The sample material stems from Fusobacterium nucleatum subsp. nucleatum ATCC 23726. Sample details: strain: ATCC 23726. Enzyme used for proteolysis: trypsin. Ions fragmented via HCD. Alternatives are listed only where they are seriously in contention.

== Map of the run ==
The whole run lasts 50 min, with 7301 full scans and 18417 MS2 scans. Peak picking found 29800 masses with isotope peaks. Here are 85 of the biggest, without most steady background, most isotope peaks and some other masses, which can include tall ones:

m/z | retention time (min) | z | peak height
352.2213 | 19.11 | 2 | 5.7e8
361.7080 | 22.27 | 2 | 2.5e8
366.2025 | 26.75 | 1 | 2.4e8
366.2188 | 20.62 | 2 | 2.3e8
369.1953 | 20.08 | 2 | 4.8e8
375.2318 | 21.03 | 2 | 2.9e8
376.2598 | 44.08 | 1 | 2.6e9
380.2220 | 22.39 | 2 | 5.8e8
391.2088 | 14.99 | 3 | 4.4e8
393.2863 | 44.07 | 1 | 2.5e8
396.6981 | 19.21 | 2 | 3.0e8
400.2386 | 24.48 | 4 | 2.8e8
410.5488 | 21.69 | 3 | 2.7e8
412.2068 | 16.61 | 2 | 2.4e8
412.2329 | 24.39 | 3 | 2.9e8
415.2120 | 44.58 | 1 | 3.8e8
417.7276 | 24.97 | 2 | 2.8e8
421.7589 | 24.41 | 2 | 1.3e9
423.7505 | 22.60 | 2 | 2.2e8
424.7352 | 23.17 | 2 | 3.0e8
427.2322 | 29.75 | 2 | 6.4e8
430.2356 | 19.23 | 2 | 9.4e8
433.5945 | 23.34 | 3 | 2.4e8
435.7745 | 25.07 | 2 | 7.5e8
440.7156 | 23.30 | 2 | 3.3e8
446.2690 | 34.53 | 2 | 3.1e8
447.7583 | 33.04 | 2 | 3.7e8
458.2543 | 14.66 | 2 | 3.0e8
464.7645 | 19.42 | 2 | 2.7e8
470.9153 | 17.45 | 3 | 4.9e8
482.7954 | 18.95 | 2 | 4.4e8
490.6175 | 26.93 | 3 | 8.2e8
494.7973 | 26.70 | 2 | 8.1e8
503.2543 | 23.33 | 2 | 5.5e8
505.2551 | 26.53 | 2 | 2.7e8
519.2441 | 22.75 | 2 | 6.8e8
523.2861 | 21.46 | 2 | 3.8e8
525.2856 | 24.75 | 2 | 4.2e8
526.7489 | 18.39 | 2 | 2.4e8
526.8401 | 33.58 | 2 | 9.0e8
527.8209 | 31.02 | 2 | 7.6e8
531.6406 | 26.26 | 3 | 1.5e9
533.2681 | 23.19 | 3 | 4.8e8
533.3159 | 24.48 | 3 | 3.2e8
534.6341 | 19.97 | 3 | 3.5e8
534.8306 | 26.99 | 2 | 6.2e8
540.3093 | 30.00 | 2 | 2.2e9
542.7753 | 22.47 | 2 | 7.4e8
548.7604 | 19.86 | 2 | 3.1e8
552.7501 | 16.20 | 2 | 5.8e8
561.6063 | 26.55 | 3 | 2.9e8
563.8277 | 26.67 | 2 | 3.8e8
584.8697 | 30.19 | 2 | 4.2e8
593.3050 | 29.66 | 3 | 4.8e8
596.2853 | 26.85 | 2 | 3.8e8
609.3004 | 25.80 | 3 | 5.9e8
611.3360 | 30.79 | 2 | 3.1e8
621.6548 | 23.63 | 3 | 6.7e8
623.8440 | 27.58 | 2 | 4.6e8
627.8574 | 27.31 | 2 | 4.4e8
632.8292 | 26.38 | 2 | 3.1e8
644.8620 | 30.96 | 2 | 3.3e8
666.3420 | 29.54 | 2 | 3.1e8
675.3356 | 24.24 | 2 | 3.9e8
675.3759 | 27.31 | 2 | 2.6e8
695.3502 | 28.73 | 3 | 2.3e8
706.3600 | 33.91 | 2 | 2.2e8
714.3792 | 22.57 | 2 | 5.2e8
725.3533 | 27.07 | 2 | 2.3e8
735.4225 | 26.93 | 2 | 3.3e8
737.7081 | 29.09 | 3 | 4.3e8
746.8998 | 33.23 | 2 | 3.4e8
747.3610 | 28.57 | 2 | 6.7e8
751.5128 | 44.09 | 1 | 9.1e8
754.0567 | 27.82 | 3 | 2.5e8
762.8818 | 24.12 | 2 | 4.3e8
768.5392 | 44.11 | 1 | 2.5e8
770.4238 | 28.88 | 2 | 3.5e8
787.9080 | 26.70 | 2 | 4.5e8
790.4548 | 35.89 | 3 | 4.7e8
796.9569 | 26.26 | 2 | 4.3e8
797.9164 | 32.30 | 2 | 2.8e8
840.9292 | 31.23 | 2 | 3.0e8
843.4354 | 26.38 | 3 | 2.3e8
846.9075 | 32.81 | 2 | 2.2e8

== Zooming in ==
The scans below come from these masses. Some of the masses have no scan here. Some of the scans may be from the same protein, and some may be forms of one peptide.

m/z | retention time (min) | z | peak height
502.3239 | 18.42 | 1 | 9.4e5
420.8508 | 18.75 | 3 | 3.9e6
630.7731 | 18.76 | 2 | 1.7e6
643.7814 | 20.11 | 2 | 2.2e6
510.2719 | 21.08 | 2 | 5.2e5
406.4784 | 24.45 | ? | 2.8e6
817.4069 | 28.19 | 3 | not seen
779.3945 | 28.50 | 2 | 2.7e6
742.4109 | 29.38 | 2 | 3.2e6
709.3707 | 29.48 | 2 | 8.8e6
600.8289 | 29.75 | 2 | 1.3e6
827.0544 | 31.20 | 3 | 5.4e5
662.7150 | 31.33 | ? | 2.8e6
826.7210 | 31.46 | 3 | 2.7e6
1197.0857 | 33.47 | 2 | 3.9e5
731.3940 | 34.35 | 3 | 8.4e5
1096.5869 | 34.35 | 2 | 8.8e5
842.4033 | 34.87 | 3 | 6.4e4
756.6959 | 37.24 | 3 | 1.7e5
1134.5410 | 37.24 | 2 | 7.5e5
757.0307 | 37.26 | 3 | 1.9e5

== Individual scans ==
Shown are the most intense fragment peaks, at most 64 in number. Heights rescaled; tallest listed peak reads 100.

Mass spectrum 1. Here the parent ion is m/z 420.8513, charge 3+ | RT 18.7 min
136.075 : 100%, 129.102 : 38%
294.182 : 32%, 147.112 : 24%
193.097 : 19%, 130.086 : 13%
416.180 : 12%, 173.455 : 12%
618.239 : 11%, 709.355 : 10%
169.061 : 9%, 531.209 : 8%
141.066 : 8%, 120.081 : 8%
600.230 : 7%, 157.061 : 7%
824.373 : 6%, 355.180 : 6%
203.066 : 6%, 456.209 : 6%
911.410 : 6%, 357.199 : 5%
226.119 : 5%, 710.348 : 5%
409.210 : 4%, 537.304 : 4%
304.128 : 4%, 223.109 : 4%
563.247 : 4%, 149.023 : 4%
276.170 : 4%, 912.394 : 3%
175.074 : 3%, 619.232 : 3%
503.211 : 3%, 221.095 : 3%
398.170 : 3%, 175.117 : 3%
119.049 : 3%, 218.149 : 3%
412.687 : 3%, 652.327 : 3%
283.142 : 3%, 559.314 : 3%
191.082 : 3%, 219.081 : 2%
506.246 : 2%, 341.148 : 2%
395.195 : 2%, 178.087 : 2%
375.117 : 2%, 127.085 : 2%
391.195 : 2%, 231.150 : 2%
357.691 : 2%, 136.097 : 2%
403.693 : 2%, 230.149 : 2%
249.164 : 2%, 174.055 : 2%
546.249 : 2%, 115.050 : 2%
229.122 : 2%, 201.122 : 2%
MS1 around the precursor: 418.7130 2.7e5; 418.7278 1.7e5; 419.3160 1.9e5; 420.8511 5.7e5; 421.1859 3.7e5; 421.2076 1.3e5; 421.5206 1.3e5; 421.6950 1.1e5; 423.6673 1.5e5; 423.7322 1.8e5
Likeliest peptide: EGYSDGDKDFK
Certainty: 0.99
Close rivals: none
Labelled peaks: 147.112: y1; 294.182: y2; 409.210: y3; 537.304: y4; 652.327: y5; 709.355: y6; 355.180: y6^2; 824.373: y7; 412.687: y7^2; 911.410: y8; 456.209: y8^2; 129.102: y1-H2O; 130.086: y1-NH3; 276.170: y2-H2O; 391.195: y3-H2O; 403.693: y7-H2O^2; 169.061: b2-H2O; 203.066: SD internal; 375.117: SDGD internal; 416.180: DGDK internal; 120.081: imm(F); 136.075: imm(Y)

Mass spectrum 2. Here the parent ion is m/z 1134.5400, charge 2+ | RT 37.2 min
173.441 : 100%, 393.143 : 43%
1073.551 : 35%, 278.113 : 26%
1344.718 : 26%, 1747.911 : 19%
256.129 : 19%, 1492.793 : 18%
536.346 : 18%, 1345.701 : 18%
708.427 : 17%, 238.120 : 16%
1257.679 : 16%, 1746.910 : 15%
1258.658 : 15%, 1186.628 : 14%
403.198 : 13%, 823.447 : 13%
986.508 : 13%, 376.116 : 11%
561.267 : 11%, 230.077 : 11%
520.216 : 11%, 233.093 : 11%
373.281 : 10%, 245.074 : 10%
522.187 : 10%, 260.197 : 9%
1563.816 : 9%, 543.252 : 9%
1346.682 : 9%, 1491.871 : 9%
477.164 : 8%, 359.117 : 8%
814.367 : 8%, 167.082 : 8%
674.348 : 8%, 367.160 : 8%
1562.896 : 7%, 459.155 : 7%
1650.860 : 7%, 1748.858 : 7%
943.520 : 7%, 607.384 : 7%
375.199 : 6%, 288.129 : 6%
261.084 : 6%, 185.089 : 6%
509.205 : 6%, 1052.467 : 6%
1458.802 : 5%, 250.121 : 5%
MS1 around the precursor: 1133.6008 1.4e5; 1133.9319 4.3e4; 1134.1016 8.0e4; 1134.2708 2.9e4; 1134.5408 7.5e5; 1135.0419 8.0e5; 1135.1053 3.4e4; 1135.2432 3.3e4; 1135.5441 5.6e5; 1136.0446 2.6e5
Likeliest peptide: YNDEPSAFSALSYDTAYLLK
Certainty: 0.99
Close rivals: none
Labelled peaks: 260.197: y2; 373.281: y3; 536.346: y4; 607.384: y5; 708.427: y6; 823.447: y7; 986.508: y8; 1073.551: y9; 1186.628: y10; 1257.679: y11; 1344.718: y12; 1746.910: y16; 278.113: b2; 393.143: b3; 522.187: b4; 261.084: b2-NH3; 376.116: b3-NH3; 250.121: a2; 230.077: ND internal; 238.120: PSA-H2O internal; 256.129: PSA internal; 359.117: NDE internal; 403.198: PSAF internal; 561.267: PSAFSA internal; 1747.911: y16 M+1

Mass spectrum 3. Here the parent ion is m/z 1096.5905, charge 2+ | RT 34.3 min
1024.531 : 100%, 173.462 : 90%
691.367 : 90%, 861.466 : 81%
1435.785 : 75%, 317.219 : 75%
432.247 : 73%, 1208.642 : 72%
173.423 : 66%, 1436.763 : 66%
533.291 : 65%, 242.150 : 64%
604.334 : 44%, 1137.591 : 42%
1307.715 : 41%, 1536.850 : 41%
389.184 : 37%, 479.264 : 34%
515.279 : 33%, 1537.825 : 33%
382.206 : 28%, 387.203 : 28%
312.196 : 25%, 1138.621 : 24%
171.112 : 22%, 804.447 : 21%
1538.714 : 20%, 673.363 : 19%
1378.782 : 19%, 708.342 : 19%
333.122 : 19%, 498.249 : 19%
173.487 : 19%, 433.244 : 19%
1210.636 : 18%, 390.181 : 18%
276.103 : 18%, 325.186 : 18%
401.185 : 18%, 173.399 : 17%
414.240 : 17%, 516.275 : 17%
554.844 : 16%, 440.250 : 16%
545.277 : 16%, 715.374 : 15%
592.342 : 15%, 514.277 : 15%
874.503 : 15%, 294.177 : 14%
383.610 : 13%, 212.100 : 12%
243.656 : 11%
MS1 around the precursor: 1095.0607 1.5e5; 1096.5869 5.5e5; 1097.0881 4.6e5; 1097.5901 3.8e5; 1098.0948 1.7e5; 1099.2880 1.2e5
Likeliest peptide: IGAM[Oxidation]GPLTGAVAIYGISATN[Deamidated]GLK
Certainty: 0.98
Close rivals: none
Labelled peaks: 317.219: y3; 432.247: y4; 533.291: y5; 604.334: y6; 691.367: y7; 804.447: y8; 861.466: y9; 1024.531: y10; 1208.642: y12; 1307.715: y13; 1378.782: y14; 1435.785: y15; 1536.850: y16; 171.112: b2; 242.150: b3; 389.184: b4; 515.279: y5-H2O; 516.275: y5-NH3; 673.363: y7-H2O; 325.186: b4-CH4SO; 382.206: b5-CH4SO; 479.264: b6-CH4SO; 592.342: b7-CH4SO; 276.103: GAM[Oxidation] internal; 333.122: GAM[Oxidation]G internal; 440.250: PLTGA internal

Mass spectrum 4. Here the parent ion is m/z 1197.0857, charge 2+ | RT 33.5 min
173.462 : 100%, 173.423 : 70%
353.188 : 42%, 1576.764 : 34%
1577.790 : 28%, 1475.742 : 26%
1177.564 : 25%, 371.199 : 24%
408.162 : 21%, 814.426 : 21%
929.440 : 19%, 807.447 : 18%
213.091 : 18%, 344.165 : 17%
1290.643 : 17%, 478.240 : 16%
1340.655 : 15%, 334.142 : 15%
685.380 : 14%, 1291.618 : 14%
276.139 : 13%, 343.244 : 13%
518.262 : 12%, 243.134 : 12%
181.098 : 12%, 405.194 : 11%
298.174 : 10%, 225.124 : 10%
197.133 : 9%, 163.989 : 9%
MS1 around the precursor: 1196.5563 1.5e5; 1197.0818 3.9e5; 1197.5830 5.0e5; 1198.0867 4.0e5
Likeliest peptide: EIQFEGITGQLTFDENNNPVK
Certainty: 0.90
Close rivals: none
Labelled peaks: 685.380: y6; 814.426: y7; 929.440: y8; 1177.564: y10; 1290.643: y11; 1475.742: y13; 1576.764: y14; 243.134: b2; 371.199: b3; 518.262: b4; 225.124: b2-H2O; 353.188: b3-H2O; 334.142: FEG internal

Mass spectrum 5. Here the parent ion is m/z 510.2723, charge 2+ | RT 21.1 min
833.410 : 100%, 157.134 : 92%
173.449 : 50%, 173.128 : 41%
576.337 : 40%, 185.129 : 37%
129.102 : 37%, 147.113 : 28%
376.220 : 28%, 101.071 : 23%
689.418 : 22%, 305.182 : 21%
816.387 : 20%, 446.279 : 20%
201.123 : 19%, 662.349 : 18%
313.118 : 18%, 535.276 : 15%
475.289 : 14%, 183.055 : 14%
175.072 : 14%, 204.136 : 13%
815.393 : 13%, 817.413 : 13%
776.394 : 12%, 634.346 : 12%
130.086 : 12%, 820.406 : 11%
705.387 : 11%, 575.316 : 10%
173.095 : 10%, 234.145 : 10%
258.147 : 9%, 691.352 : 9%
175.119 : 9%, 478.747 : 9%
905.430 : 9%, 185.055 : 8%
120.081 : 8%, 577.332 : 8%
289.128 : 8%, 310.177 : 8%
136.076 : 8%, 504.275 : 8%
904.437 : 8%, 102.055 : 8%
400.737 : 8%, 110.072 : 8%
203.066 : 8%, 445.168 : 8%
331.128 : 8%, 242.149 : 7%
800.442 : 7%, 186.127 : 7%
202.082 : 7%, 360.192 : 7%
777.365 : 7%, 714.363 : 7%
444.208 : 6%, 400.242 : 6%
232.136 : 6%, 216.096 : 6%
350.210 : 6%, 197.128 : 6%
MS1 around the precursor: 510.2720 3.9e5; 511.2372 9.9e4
Likeliest peptide: DSQLTVATGK
Certainty: 0.99
Close rivals: none
Labelled peaks: 147.113: y1; 204.136: y2; 305.182: y3; 376.220: y4; 475.289: y5; 576.337: y6; 689.418: y7; 203.066: b2; 331.128: b3; 444.208: b4; 129.102: y1-H2O; 130.086: y1-NH3; 800.442: y8-NH3; 400.242: y8-H2O^2; 400.737: y8-NH3^2; 185.055: b2-H2O; 313.118: b3-H2O; 175.072: a2; 101.071: imm(Q)

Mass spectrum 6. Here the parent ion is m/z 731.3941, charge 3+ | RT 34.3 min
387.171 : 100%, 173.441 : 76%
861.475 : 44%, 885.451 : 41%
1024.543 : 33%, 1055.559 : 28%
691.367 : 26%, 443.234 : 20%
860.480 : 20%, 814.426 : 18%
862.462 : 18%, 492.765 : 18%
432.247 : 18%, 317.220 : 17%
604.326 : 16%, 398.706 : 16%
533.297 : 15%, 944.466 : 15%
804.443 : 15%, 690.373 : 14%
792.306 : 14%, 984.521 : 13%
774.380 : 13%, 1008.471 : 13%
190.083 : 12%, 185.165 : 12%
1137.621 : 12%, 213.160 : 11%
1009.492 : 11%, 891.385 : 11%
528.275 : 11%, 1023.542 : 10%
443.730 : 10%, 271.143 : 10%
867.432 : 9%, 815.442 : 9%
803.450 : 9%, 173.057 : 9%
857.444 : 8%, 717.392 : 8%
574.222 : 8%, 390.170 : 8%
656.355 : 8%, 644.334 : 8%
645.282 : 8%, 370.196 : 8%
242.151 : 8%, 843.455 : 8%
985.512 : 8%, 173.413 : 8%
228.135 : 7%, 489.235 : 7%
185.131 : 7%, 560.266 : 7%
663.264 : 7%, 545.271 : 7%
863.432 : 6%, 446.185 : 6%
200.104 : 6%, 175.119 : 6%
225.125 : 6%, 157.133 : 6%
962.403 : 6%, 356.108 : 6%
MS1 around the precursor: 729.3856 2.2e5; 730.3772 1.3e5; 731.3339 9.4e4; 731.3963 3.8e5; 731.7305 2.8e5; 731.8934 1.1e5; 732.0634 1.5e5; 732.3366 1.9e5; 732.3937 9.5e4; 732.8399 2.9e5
The same neutral mass as scan 3, at another charge and at about the same time. Recurring here: that scan's y3, y4, y5, y6, y7, y8, y9 and y10.
Likeliest peptide: IGAM[Oxidation]GPLTGAVAIYGISATN[Deamidated]GLK
Certainty: 0.95
Close rivals: none
Labelled peaks: 317.220: y3; 432.247: y4; 533.297: y5; 604.326: y6; 691.367: y7; 804.443: y8; 861.475: y9; 1024.543: y10; 1137.621: y11; 242.151: b3; 656.355: b7; 814.426: b9; 885.451: b10; 984.521: b11; 1055.559: b12; 843.455: y9-H2O; 867.432: b10-H2O; 228.135: GAV internal

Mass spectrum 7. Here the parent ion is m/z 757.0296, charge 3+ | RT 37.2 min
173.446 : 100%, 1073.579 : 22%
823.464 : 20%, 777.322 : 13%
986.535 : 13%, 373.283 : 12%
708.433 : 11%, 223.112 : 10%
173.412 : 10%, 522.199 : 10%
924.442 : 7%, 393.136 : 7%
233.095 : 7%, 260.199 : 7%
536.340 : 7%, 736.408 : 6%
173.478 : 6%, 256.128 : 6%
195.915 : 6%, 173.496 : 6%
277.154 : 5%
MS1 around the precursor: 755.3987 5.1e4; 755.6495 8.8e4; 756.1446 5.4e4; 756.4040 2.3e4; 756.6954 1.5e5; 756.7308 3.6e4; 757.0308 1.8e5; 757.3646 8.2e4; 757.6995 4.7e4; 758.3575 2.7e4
Likeliest peptide: YNDEPSAFSALSYDTAYLLK isolated at M+1
Certainty: 0.90
Close rivals: none
Labelled peaks: 260.199: y2; 373.283: y3; 536.340: y4; 708.433: y6; 823.464: y7; 986.535: y8; 1073.579: y9; 393.136: b3; 777.322: b7

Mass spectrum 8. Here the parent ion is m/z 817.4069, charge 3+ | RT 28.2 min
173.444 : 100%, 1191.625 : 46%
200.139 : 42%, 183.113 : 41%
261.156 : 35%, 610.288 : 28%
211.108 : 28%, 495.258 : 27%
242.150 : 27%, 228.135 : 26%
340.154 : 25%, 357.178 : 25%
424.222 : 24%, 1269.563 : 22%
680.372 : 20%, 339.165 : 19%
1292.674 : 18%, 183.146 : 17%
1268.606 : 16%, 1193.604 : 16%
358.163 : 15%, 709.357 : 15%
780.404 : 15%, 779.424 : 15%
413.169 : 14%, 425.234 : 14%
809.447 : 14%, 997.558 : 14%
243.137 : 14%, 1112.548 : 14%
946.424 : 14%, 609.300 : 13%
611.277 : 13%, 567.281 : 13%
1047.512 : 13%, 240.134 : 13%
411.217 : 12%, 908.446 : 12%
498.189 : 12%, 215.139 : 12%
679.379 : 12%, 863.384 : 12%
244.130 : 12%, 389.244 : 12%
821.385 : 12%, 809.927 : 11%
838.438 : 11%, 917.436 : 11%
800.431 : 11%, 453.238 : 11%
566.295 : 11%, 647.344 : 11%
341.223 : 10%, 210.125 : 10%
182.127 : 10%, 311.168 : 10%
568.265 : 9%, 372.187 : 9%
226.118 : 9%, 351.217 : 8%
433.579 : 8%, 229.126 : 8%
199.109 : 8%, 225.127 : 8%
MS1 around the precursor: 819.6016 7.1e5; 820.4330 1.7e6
Likeliest peptide: QVELNLLDEKGDSTEAVNAYNK
Certainty: 0.90
Close rivals: none
Labelled peaks: 261.156: y2; 424.222: y3; 495.258: y4; 609.300: y5; 908.446: y8; 228.135: b2; 357.178: b3; 244.130: y2-NH3; 210.125: b2-H2O; 211.108: b2-NH3; 339.165: b3-H2O; 340.154: b3-NH3; 453.238: b4-NH3; 566.295: b5-H2O; 567.281: b5-NH3; 679.379: b6-H2O; 200.139: a2; 358.163: LDE internal

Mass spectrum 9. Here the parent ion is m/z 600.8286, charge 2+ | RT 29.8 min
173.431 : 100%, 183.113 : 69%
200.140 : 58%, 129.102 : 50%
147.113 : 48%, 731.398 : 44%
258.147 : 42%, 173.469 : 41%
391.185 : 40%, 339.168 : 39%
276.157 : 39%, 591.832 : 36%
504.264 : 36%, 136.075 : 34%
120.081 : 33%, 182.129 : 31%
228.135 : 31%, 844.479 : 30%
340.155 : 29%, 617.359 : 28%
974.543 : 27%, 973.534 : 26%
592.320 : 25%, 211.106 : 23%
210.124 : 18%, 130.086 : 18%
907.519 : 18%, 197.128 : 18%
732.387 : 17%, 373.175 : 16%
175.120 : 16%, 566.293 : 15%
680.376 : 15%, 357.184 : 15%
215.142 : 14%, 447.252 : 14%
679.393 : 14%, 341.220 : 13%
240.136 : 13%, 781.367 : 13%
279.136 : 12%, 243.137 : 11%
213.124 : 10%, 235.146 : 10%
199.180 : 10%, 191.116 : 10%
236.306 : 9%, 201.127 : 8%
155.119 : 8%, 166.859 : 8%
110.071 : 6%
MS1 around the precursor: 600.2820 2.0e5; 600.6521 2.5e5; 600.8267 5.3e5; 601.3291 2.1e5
Likeliest peptide: QVELNLLDEK
Certainty: 0.99
Close rivals: none
Labelled peaks: 147.113: y1; 276.157: y2; 391.185: y3; 504.264: y4; 617.359: y5; 731.398: y6; 844.479: y7; 973.534: y8; 228.135: b2; 357.184: b3; 129.102: y1-H2O; 130.086: y1-NH3; 258.147: y2-H2O; 373.175: y3-H2O; 210.124: b2-H2O; 211.106: b2-NH3; 339.168: b3-H2O; 340.155: b3-NH3; 566.293: b5-H2O; 679.393: b6-H2O; 680.376: b6-NH3; 200.140: a2; 591.832: precursor-H2O^2; 592.320: precursor-NH3^2; 215.142: EL-CO internal; 243.137: EL internal; 341.220: LNL internal; 974.543: y8 M+1

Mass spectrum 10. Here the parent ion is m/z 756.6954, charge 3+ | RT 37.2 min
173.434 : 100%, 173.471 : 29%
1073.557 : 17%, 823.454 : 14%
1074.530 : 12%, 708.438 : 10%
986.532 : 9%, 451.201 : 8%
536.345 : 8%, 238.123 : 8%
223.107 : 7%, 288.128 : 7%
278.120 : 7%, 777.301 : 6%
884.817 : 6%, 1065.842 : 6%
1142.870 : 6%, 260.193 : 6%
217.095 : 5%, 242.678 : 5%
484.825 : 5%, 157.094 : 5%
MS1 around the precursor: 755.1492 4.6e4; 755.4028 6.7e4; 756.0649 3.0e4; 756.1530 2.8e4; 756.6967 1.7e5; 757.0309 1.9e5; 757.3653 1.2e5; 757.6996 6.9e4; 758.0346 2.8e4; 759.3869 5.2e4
Same neutral mass as scan 2, at another charge and at about the same time. Recurring here: that scan's y2, y4, y6, y7 and y9.
Likeliest peptide: YNDEPSAFSALSYDTAYLLK
Certainty: 0.90
Close rivals: none
Labelled peaks: 260.193: y2; 536.345: y4; 708.438: y6; 823.454: y7; 986.532: y8; 1073.557: y9; 777.301: b7

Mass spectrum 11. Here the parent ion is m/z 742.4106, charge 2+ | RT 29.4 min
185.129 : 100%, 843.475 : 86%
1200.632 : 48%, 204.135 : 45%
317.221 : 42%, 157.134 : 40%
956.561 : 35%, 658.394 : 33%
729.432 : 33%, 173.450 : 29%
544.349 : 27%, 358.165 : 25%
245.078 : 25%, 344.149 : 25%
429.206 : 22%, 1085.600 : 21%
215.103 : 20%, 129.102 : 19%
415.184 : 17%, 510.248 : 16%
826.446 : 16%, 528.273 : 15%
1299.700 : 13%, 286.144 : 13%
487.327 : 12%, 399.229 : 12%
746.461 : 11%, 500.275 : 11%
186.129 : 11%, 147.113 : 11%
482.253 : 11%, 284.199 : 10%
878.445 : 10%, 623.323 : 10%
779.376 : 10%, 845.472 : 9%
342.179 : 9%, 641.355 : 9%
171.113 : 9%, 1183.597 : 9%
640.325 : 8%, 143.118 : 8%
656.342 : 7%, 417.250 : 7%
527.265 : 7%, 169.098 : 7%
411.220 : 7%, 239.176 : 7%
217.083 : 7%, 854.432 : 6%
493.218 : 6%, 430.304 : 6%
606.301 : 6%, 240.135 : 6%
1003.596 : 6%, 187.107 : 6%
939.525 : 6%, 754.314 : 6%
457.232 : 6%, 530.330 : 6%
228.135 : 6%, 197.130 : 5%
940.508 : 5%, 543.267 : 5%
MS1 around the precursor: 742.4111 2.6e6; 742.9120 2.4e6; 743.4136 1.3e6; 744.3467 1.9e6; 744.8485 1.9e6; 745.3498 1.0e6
Likeliest peptide: LAVDEINANGGILGK
Certainty: 0.99
Close rivals: none
Labelled peaks: 147.113: y1; 204.135: y2; 317.221: y3; 430.304: y4; 487.327: y5; 544.349: y6; 658.394: y7; 729.432: y8; 843.475: y9; 956.561: y10; 1085.600: y11; 1200.632: y12; 1299.700: y13; 185.129: b2; 284.199: b3; 399.229: b4; 528.273: b5; 641.355: b6; 826.446: b8; 129.102: y1-H2O; 187.107: y2-NH3; 939.525: y10-NH3; 1183.597: y12-NH3; 157.134: a2; 500.275: a5; 143.118: AV-CO internal; 171.113: AV internal; 215.103: VD internal; 217.083: DE-CO internal; 228.135: IN internal; 245.078: DE internal; 286.144: AVD internal; 342.179: NGGI internal; 344.149: VDE internal; 358.165: DEI internal; 415.184: AVDE internal; 457.232: VDEI internal

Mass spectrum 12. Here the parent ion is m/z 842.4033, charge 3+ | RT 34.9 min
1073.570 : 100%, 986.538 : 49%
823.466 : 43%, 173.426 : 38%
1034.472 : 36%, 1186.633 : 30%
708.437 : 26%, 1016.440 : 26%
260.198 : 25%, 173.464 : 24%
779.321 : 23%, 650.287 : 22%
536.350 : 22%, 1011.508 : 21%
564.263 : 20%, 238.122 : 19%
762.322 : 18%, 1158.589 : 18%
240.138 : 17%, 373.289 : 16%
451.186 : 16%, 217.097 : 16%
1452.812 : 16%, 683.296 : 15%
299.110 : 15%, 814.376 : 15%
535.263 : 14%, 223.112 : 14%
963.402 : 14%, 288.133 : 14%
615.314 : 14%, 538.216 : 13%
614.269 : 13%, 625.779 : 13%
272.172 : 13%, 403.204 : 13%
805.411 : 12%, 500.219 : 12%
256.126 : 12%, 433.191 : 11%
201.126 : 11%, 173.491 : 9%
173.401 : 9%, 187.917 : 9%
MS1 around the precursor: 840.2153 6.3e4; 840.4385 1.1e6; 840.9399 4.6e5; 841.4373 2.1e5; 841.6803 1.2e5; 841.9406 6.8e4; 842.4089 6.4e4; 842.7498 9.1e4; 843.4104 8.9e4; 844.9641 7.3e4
Relative to scan 2, the neutral mass is about 257.12 Da heavier. Recurring here: that scan's y2, y3, y4, y6, y7, y9 and y10. Shifted by that mass: that scan's b4 to 779.321 (b6 here).
Likeliest peptide: EKYNDEPSAFSALSYDTAYLLK
Certainty: 0.90
Close rivals: none
Labelled peaks: 260.198: y2; 373.289: y3; 536.350: y4; 708.437: y6; 823.466: y7; 986.538: y8; 1073.570: y9; 1186.633: y10; 535.263: b4; 650.287: b5; 779.321: b6; 963.402: b8; 1034.472: b9; 240.138: b2-H2O; 403.204: b3-H2O; 1016.440: b9-H2O; 625.779: b11-H2O^2; 201.126: LS internal; 451.186: YDTA internal

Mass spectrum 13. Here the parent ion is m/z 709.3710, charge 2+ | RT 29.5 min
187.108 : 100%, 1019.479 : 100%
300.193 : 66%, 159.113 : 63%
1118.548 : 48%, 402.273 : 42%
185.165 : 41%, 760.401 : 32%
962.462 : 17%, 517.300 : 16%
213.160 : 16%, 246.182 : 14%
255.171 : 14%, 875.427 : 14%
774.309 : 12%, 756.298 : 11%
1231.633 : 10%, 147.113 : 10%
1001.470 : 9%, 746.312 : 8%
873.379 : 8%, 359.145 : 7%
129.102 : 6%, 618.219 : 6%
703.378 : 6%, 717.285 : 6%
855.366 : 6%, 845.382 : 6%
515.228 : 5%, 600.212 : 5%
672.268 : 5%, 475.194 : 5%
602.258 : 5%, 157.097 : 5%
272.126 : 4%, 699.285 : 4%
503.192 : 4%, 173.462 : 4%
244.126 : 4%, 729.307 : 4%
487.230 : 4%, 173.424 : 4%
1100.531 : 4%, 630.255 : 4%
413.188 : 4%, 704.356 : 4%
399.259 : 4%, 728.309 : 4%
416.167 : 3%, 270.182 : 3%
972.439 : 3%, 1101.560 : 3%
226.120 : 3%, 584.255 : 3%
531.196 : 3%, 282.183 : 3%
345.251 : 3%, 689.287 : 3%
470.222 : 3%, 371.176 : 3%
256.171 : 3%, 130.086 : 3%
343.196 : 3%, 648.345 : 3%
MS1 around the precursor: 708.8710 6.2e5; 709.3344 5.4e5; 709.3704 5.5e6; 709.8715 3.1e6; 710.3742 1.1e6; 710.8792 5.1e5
Likeliest peptide: SVIVGSDGWDGVVK
Certainty: 0.99
Close rivals: none
Labelled peaks: 147.113: y1; 246.182: y2; 345.251: y3; 402.273: y4; 517.300: y5; 703.378: y6; 760.401: y7; 875.427: y8; 962.462: y9; 1019.479: y10; 1118.548: y11; 1231.633: y12; 187.108: b2; 300.193: b3; 399.259: b4; 129.102: y1-H2O; 130.086: y1-NH3; 1001.470: y10-H2O; 1100.531: y11-H2O; 282.183: b3-H2O; 159.113: a2; 157.097: VG internal; 185.165: VI-CO internal; 213.160: VI internal; 270.182: IVG internal; 272.126: DGV internal

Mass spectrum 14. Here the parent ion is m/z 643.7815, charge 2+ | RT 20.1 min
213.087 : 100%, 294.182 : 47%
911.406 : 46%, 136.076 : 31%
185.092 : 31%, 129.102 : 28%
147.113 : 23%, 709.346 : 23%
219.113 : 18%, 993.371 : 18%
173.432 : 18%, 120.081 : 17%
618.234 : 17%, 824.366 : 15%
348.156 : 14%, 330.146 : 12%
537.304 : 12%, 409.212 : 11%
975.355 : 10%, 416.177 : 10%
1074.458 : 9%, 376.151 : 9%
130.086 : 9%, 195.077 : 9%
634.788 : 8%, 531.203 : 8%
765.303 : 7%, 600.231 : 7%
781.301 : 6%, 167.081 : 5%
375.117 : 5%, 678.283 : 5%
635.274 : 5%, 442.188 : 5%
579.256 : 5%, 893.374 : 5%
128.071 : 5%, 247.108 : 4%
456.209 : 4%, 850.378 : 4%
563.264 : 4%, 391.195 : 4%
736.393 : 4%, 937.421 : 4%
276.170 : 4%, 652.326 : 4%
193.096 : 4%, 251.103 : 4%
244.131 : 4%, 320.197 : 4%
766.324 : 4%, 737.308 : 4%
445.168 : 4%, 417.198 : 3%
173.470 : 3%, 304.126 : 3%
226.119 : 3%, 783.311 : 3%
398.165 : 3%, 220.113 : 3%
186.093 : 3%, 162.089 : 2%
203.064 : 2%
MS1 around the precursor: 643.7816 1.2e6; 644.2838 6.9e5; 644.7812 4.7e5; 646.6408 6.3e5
Compared with scan 1, this peptide measures about 26.02 Da heavier. Recurring here: scan 1's y2, y3, y4, y5, y6, y7, y8 and y8^2.
Likeliest peptide: [Delta:H(2)C(2)]-EGYSDGDKDFK
Certainty: 0.80
Close rivals: none
Labelled peaks: 147.113: y1; 294.182: y2; 409.212: y3; 537.304: y4; 652.326: y5; 709.346: y6; 824.366: y7; 911.406: y8; 456.209: y8^2; 1074.458: y9; 213.087: b2; 376.151: b3; 993.371: b9; 129.102: y1-H2O; 130.086: y1-NH3; 276.170: y2-H2O; 391.195: y3-H2O; 195.077: b2-H2O; 445.168: b4-H2O; 975.355: b9-H2O; 128.071: a1; 185.092: a2; 348.156: a3; 634.788: precursor-H2O^2; 635.274: precursor-NH3^2; 203.064: SD internal; 244.131: DK internal; 251.103: YS internal; 375.117: SDGD internal; 416.177: DGDK internal; 120.081: imm(F); 136.076: imm(Y); 186.093: a2 M+1

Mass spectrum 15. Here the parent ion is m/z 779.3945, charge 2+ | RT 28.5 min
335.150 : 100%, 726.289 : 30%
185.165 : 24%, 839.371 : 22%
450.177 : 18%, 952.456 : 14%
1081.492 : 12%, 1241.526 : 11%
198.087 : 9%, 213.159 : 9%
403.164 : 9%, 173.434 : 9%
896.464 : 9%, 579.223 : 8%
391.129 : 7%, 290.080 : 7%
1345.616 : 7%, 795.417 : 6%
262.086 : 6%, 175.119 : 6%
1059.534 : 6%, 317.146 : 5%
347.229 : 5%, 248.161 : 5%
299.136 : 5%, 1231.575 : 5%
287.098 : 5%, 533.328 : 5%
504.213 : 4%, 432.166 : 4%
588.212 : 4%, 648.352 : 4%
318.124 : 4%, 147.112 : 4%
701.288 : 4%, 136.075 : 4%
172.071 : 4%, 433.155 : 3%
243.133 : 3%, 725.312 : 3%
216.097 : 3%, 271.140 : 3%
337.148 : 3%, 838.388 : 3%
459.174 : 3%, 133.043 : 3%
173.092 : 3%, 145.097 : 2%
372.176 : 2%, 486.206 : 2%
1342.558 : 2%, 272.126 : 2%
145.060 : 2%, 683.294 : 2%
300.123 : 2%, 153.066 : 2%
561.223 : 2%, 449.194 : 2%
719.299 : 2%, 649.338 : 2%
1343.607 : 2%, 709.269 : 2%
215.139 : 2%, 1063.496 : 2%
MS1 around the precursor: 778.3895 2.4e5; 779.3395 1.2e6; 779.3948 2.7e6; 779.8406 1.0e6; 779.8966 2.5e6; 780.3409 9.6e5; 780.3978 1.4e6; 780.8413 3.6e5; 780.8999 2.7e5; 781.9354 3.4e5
Likeliest peptide: IVNGDYTFDSVVTK
Certainty: 0.99
Close rivals: none
Labelled peaks: 147.112: y1; 248.161: y2; 347.229: y3; 533.328: y5; 648.352: y6; 795.417: y7; 896.464: y8; 1059.534: y9; 1231.575: y11; 1345.616: y12; 213.159: b2; 185.165: a2; 136.075: imm(Y)
Looks chimeric with: GSATC[Carbamidomethyl]ELIFENC[Carbamidomethyl]R (2+, m/z 778.85): 145.060: b2; 175.119: y1; 216.097: b3; 317.146: b4; 335.150: y2; 449.194: y3; 719.299: b7; 838.388: y6

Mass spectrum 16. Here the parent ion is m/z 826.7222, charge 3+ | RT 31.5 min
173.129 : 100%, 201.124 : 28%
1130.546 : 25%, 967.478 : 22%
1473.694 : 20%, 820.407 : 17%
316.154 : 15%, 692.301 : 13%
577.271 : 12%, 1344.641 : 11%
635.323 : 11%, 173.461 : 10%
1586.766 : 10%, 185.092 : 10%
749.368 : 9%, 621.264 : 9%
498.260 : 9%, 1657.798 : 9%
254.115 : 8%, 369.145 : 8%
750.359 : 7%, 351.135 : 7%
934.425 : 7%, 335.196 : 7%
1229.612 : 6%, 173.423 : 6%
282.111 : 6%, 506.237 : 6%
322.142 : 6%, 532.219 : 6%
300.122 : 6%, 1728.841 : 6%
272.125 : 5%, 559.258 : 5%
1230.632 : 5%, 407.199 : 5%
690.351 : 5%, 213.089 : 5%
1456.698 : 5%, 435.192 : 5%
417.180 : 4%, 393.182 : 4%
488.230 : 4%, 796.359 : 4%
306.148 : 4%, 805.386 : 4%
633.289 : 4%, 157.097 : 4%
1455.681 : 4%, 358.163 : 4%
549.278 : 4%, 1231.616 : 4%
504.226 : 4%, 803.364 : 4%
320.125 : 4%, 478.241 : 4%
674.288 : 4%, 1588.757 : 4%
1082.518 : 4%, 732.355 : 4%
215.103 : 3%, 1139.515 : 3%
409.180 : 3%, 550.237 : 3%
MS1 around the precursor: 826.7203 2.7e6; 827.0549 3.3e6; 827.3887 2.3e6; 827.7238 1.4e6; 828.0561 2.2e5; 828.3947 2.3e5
Likeliest peptide: TVDPSSYAAIEDVYFANHYSTK
Certainty: 0.99
Close rivals: none
Labelled peaks: 335.196: y3; 498.260: y4; 635.323: y5; 749.368: y6; 820.407: y7; 967.478: y8; 1130.546: y9; 1229.612: y10; 1344.641: y11; 1473.694: y12; 1586.766: y13; 1657.798: y14; 1728.841: y15; 1139.515: y20^2; 201.124: b2; 316.154: b3; 1455.681: y12-H2O; 803.364: b8-H2O; 173.129: a2; 157.097: PS-CO internal; 185.092: PS internal; 213.089: DP internal; 254.115: PSS-H2O internal; 272.125: PSS internal; 282.111: DPS-H2O internal; 300.122: DPS internal; 306.148: YAA internal; 322.142: SYA internal; 358.163: IED internal; 393.182: SYAA internal; 435.192: PSSY internal; 577.271: PSSYAA internal

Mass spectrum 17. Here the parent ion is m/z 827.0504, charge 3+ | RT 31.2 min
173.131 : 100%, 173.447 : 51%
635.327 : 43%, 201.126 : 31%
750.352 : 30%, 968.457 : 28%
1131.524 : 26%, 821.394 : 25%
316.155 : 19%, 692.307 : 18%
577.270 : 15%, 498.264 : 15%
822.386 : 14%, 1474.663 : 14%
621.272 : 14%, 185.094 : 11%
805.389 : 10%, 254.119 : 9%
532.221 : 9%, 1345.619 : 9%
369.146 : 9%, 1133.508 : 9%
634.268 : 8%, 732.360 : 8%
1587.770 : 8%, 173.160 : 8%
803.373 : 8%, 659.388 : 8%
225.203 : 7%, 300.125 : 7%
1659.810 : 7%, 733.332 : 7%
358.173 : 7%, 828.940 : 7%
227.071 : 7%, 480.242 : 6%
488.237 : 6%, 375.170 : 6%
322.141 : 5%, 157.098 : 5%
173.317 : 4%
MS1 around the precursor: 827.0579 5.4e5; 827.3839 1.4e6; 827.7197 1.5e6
Relative to scan 16, the neutral mass is about 0.98 Da heavier. Shared peaks include that scan's b2, b3, y4 and y5. Moved by the same mass: scan 16's y6 to 750.352, y7 to 821.394, y8 to 968.457, y9 to 1131.524, y11 to 1345.619.
Likeliest peptide: TVDPSSYAAIEDVYFAN[Deamidated]HYSTK
Certainty: 0.90
Close rivals: none
Labelled peaks: 498.264: y4; 635.327: y5; 750.352: y6; 821.394: y7; 968.457: y8; 1131.524: y9; 1345.619: y11; 1474.663: y12; 1587.770: y13; 201.126: b2; 316.155: b3; 480.242: y4-H2O; 733.332: y6-NH3; 803.373: b8-H2O; 173.131: a2; 157.098: PS-CO internal; 185.094: PS internal; 300.125: DPS internal; 577.270: PSSYAA internal

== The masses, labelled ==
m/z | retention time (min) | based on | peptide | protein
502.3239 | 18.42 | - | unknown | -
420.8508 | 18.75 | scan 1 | EGYSDGDKDFK | Receptor family ligand-binding protein (D5RB90)
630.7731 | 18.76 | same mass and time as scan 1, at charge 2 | EGYSDGDKDFK | Receptor family ligand-binding protein (D5RB90)
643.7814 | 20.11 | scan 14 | [Delta:H(2)C(2)]-EGYSDGDKDFK (uncertain) | Receptor family ligand-binding protein (D5RB90), if the peptide is right
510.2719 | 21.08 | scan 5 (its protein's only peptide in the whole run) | DSQLTVATGK | Periplasmic binding protein (D5RA89) (rests on one peptide)
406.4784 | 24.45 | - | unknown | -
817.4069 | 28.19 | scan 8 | QVELNLLDEKGDSTEAVNAYNK | Receptor family ligand-binding protein (D5RB90)
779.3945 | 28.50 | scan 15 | IVNGDYTFDSVVTK | Receptor family ligand-binding protein (D5RB90)
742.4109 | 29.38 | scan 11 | LAVDEINANGGILGK | Receptor family ligand-binding protein (D5RB90)
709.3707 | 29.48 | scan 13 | SVIVGSDGWDGVVK | Receptor family ligand-binding protein (D5RB90)
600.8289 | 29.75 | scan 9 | QVELNLLDEK | Receptor family ligand-binding protein (D5RB90)
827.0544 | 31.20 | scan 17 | TVDPSSYAAIEDVYFAN[Deamidated]HYSTK | Receptor family ligand-binding protein (D5RB90)
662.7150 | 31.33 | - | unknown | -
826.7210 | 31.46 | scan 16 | TVDPSSYAAIEDVYFANHYSTK | Receptor family ligand-binding protein (D5RB90)
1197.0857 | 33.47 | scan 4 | EIQFEGITGQLTFDENNNPVK | Receptor family ligand-binding protein (D5RB90)
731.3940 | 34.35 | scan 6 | IGAM[Oxidation]GPLTGAVAIYGISATN[Deamidated]GLK | Receptor family ligand-binding protein (D5RB90)
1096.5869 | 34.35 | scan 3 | IGAM[Oxidation]GPLTGAVAIYGISATN[Deamidated]GLK | Receptor family ligand-binding protein (D5RB90)
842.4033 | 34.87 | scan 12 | EKYNDEPSAFSALSYDTAYLLK | Receptor family ligand-binding protein (D5RB90)
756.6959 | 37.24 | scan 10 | YNDEPSAFSALSYDTAYLLK | Receptor family ligand-binding protein (D5RB90)
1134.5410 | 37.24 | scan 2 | YNDEPSAFSALSYDTAYLLK | Receptor family ligand-binding protein (D5RB90)
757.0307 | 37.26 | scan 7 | YNDEPSAFSALSYDTAYLLK isolated at M+1 | Receptor family ligand-binding protein (D5RB90)

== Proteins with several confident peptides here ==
- Scans 1, 2, 3, 4, 6, 7, 8, 9, 10, 11, 12, 13, 15, 16 and 17: 11 peptides of Receptor family ligand-binding protein (HMPREF0397_0475, D5RB90). These scans cover residues 37-96, 205-215, 252-287, 302-323, 343-363 and 370-383 of its 383 residues. Scan 14 may belong here too.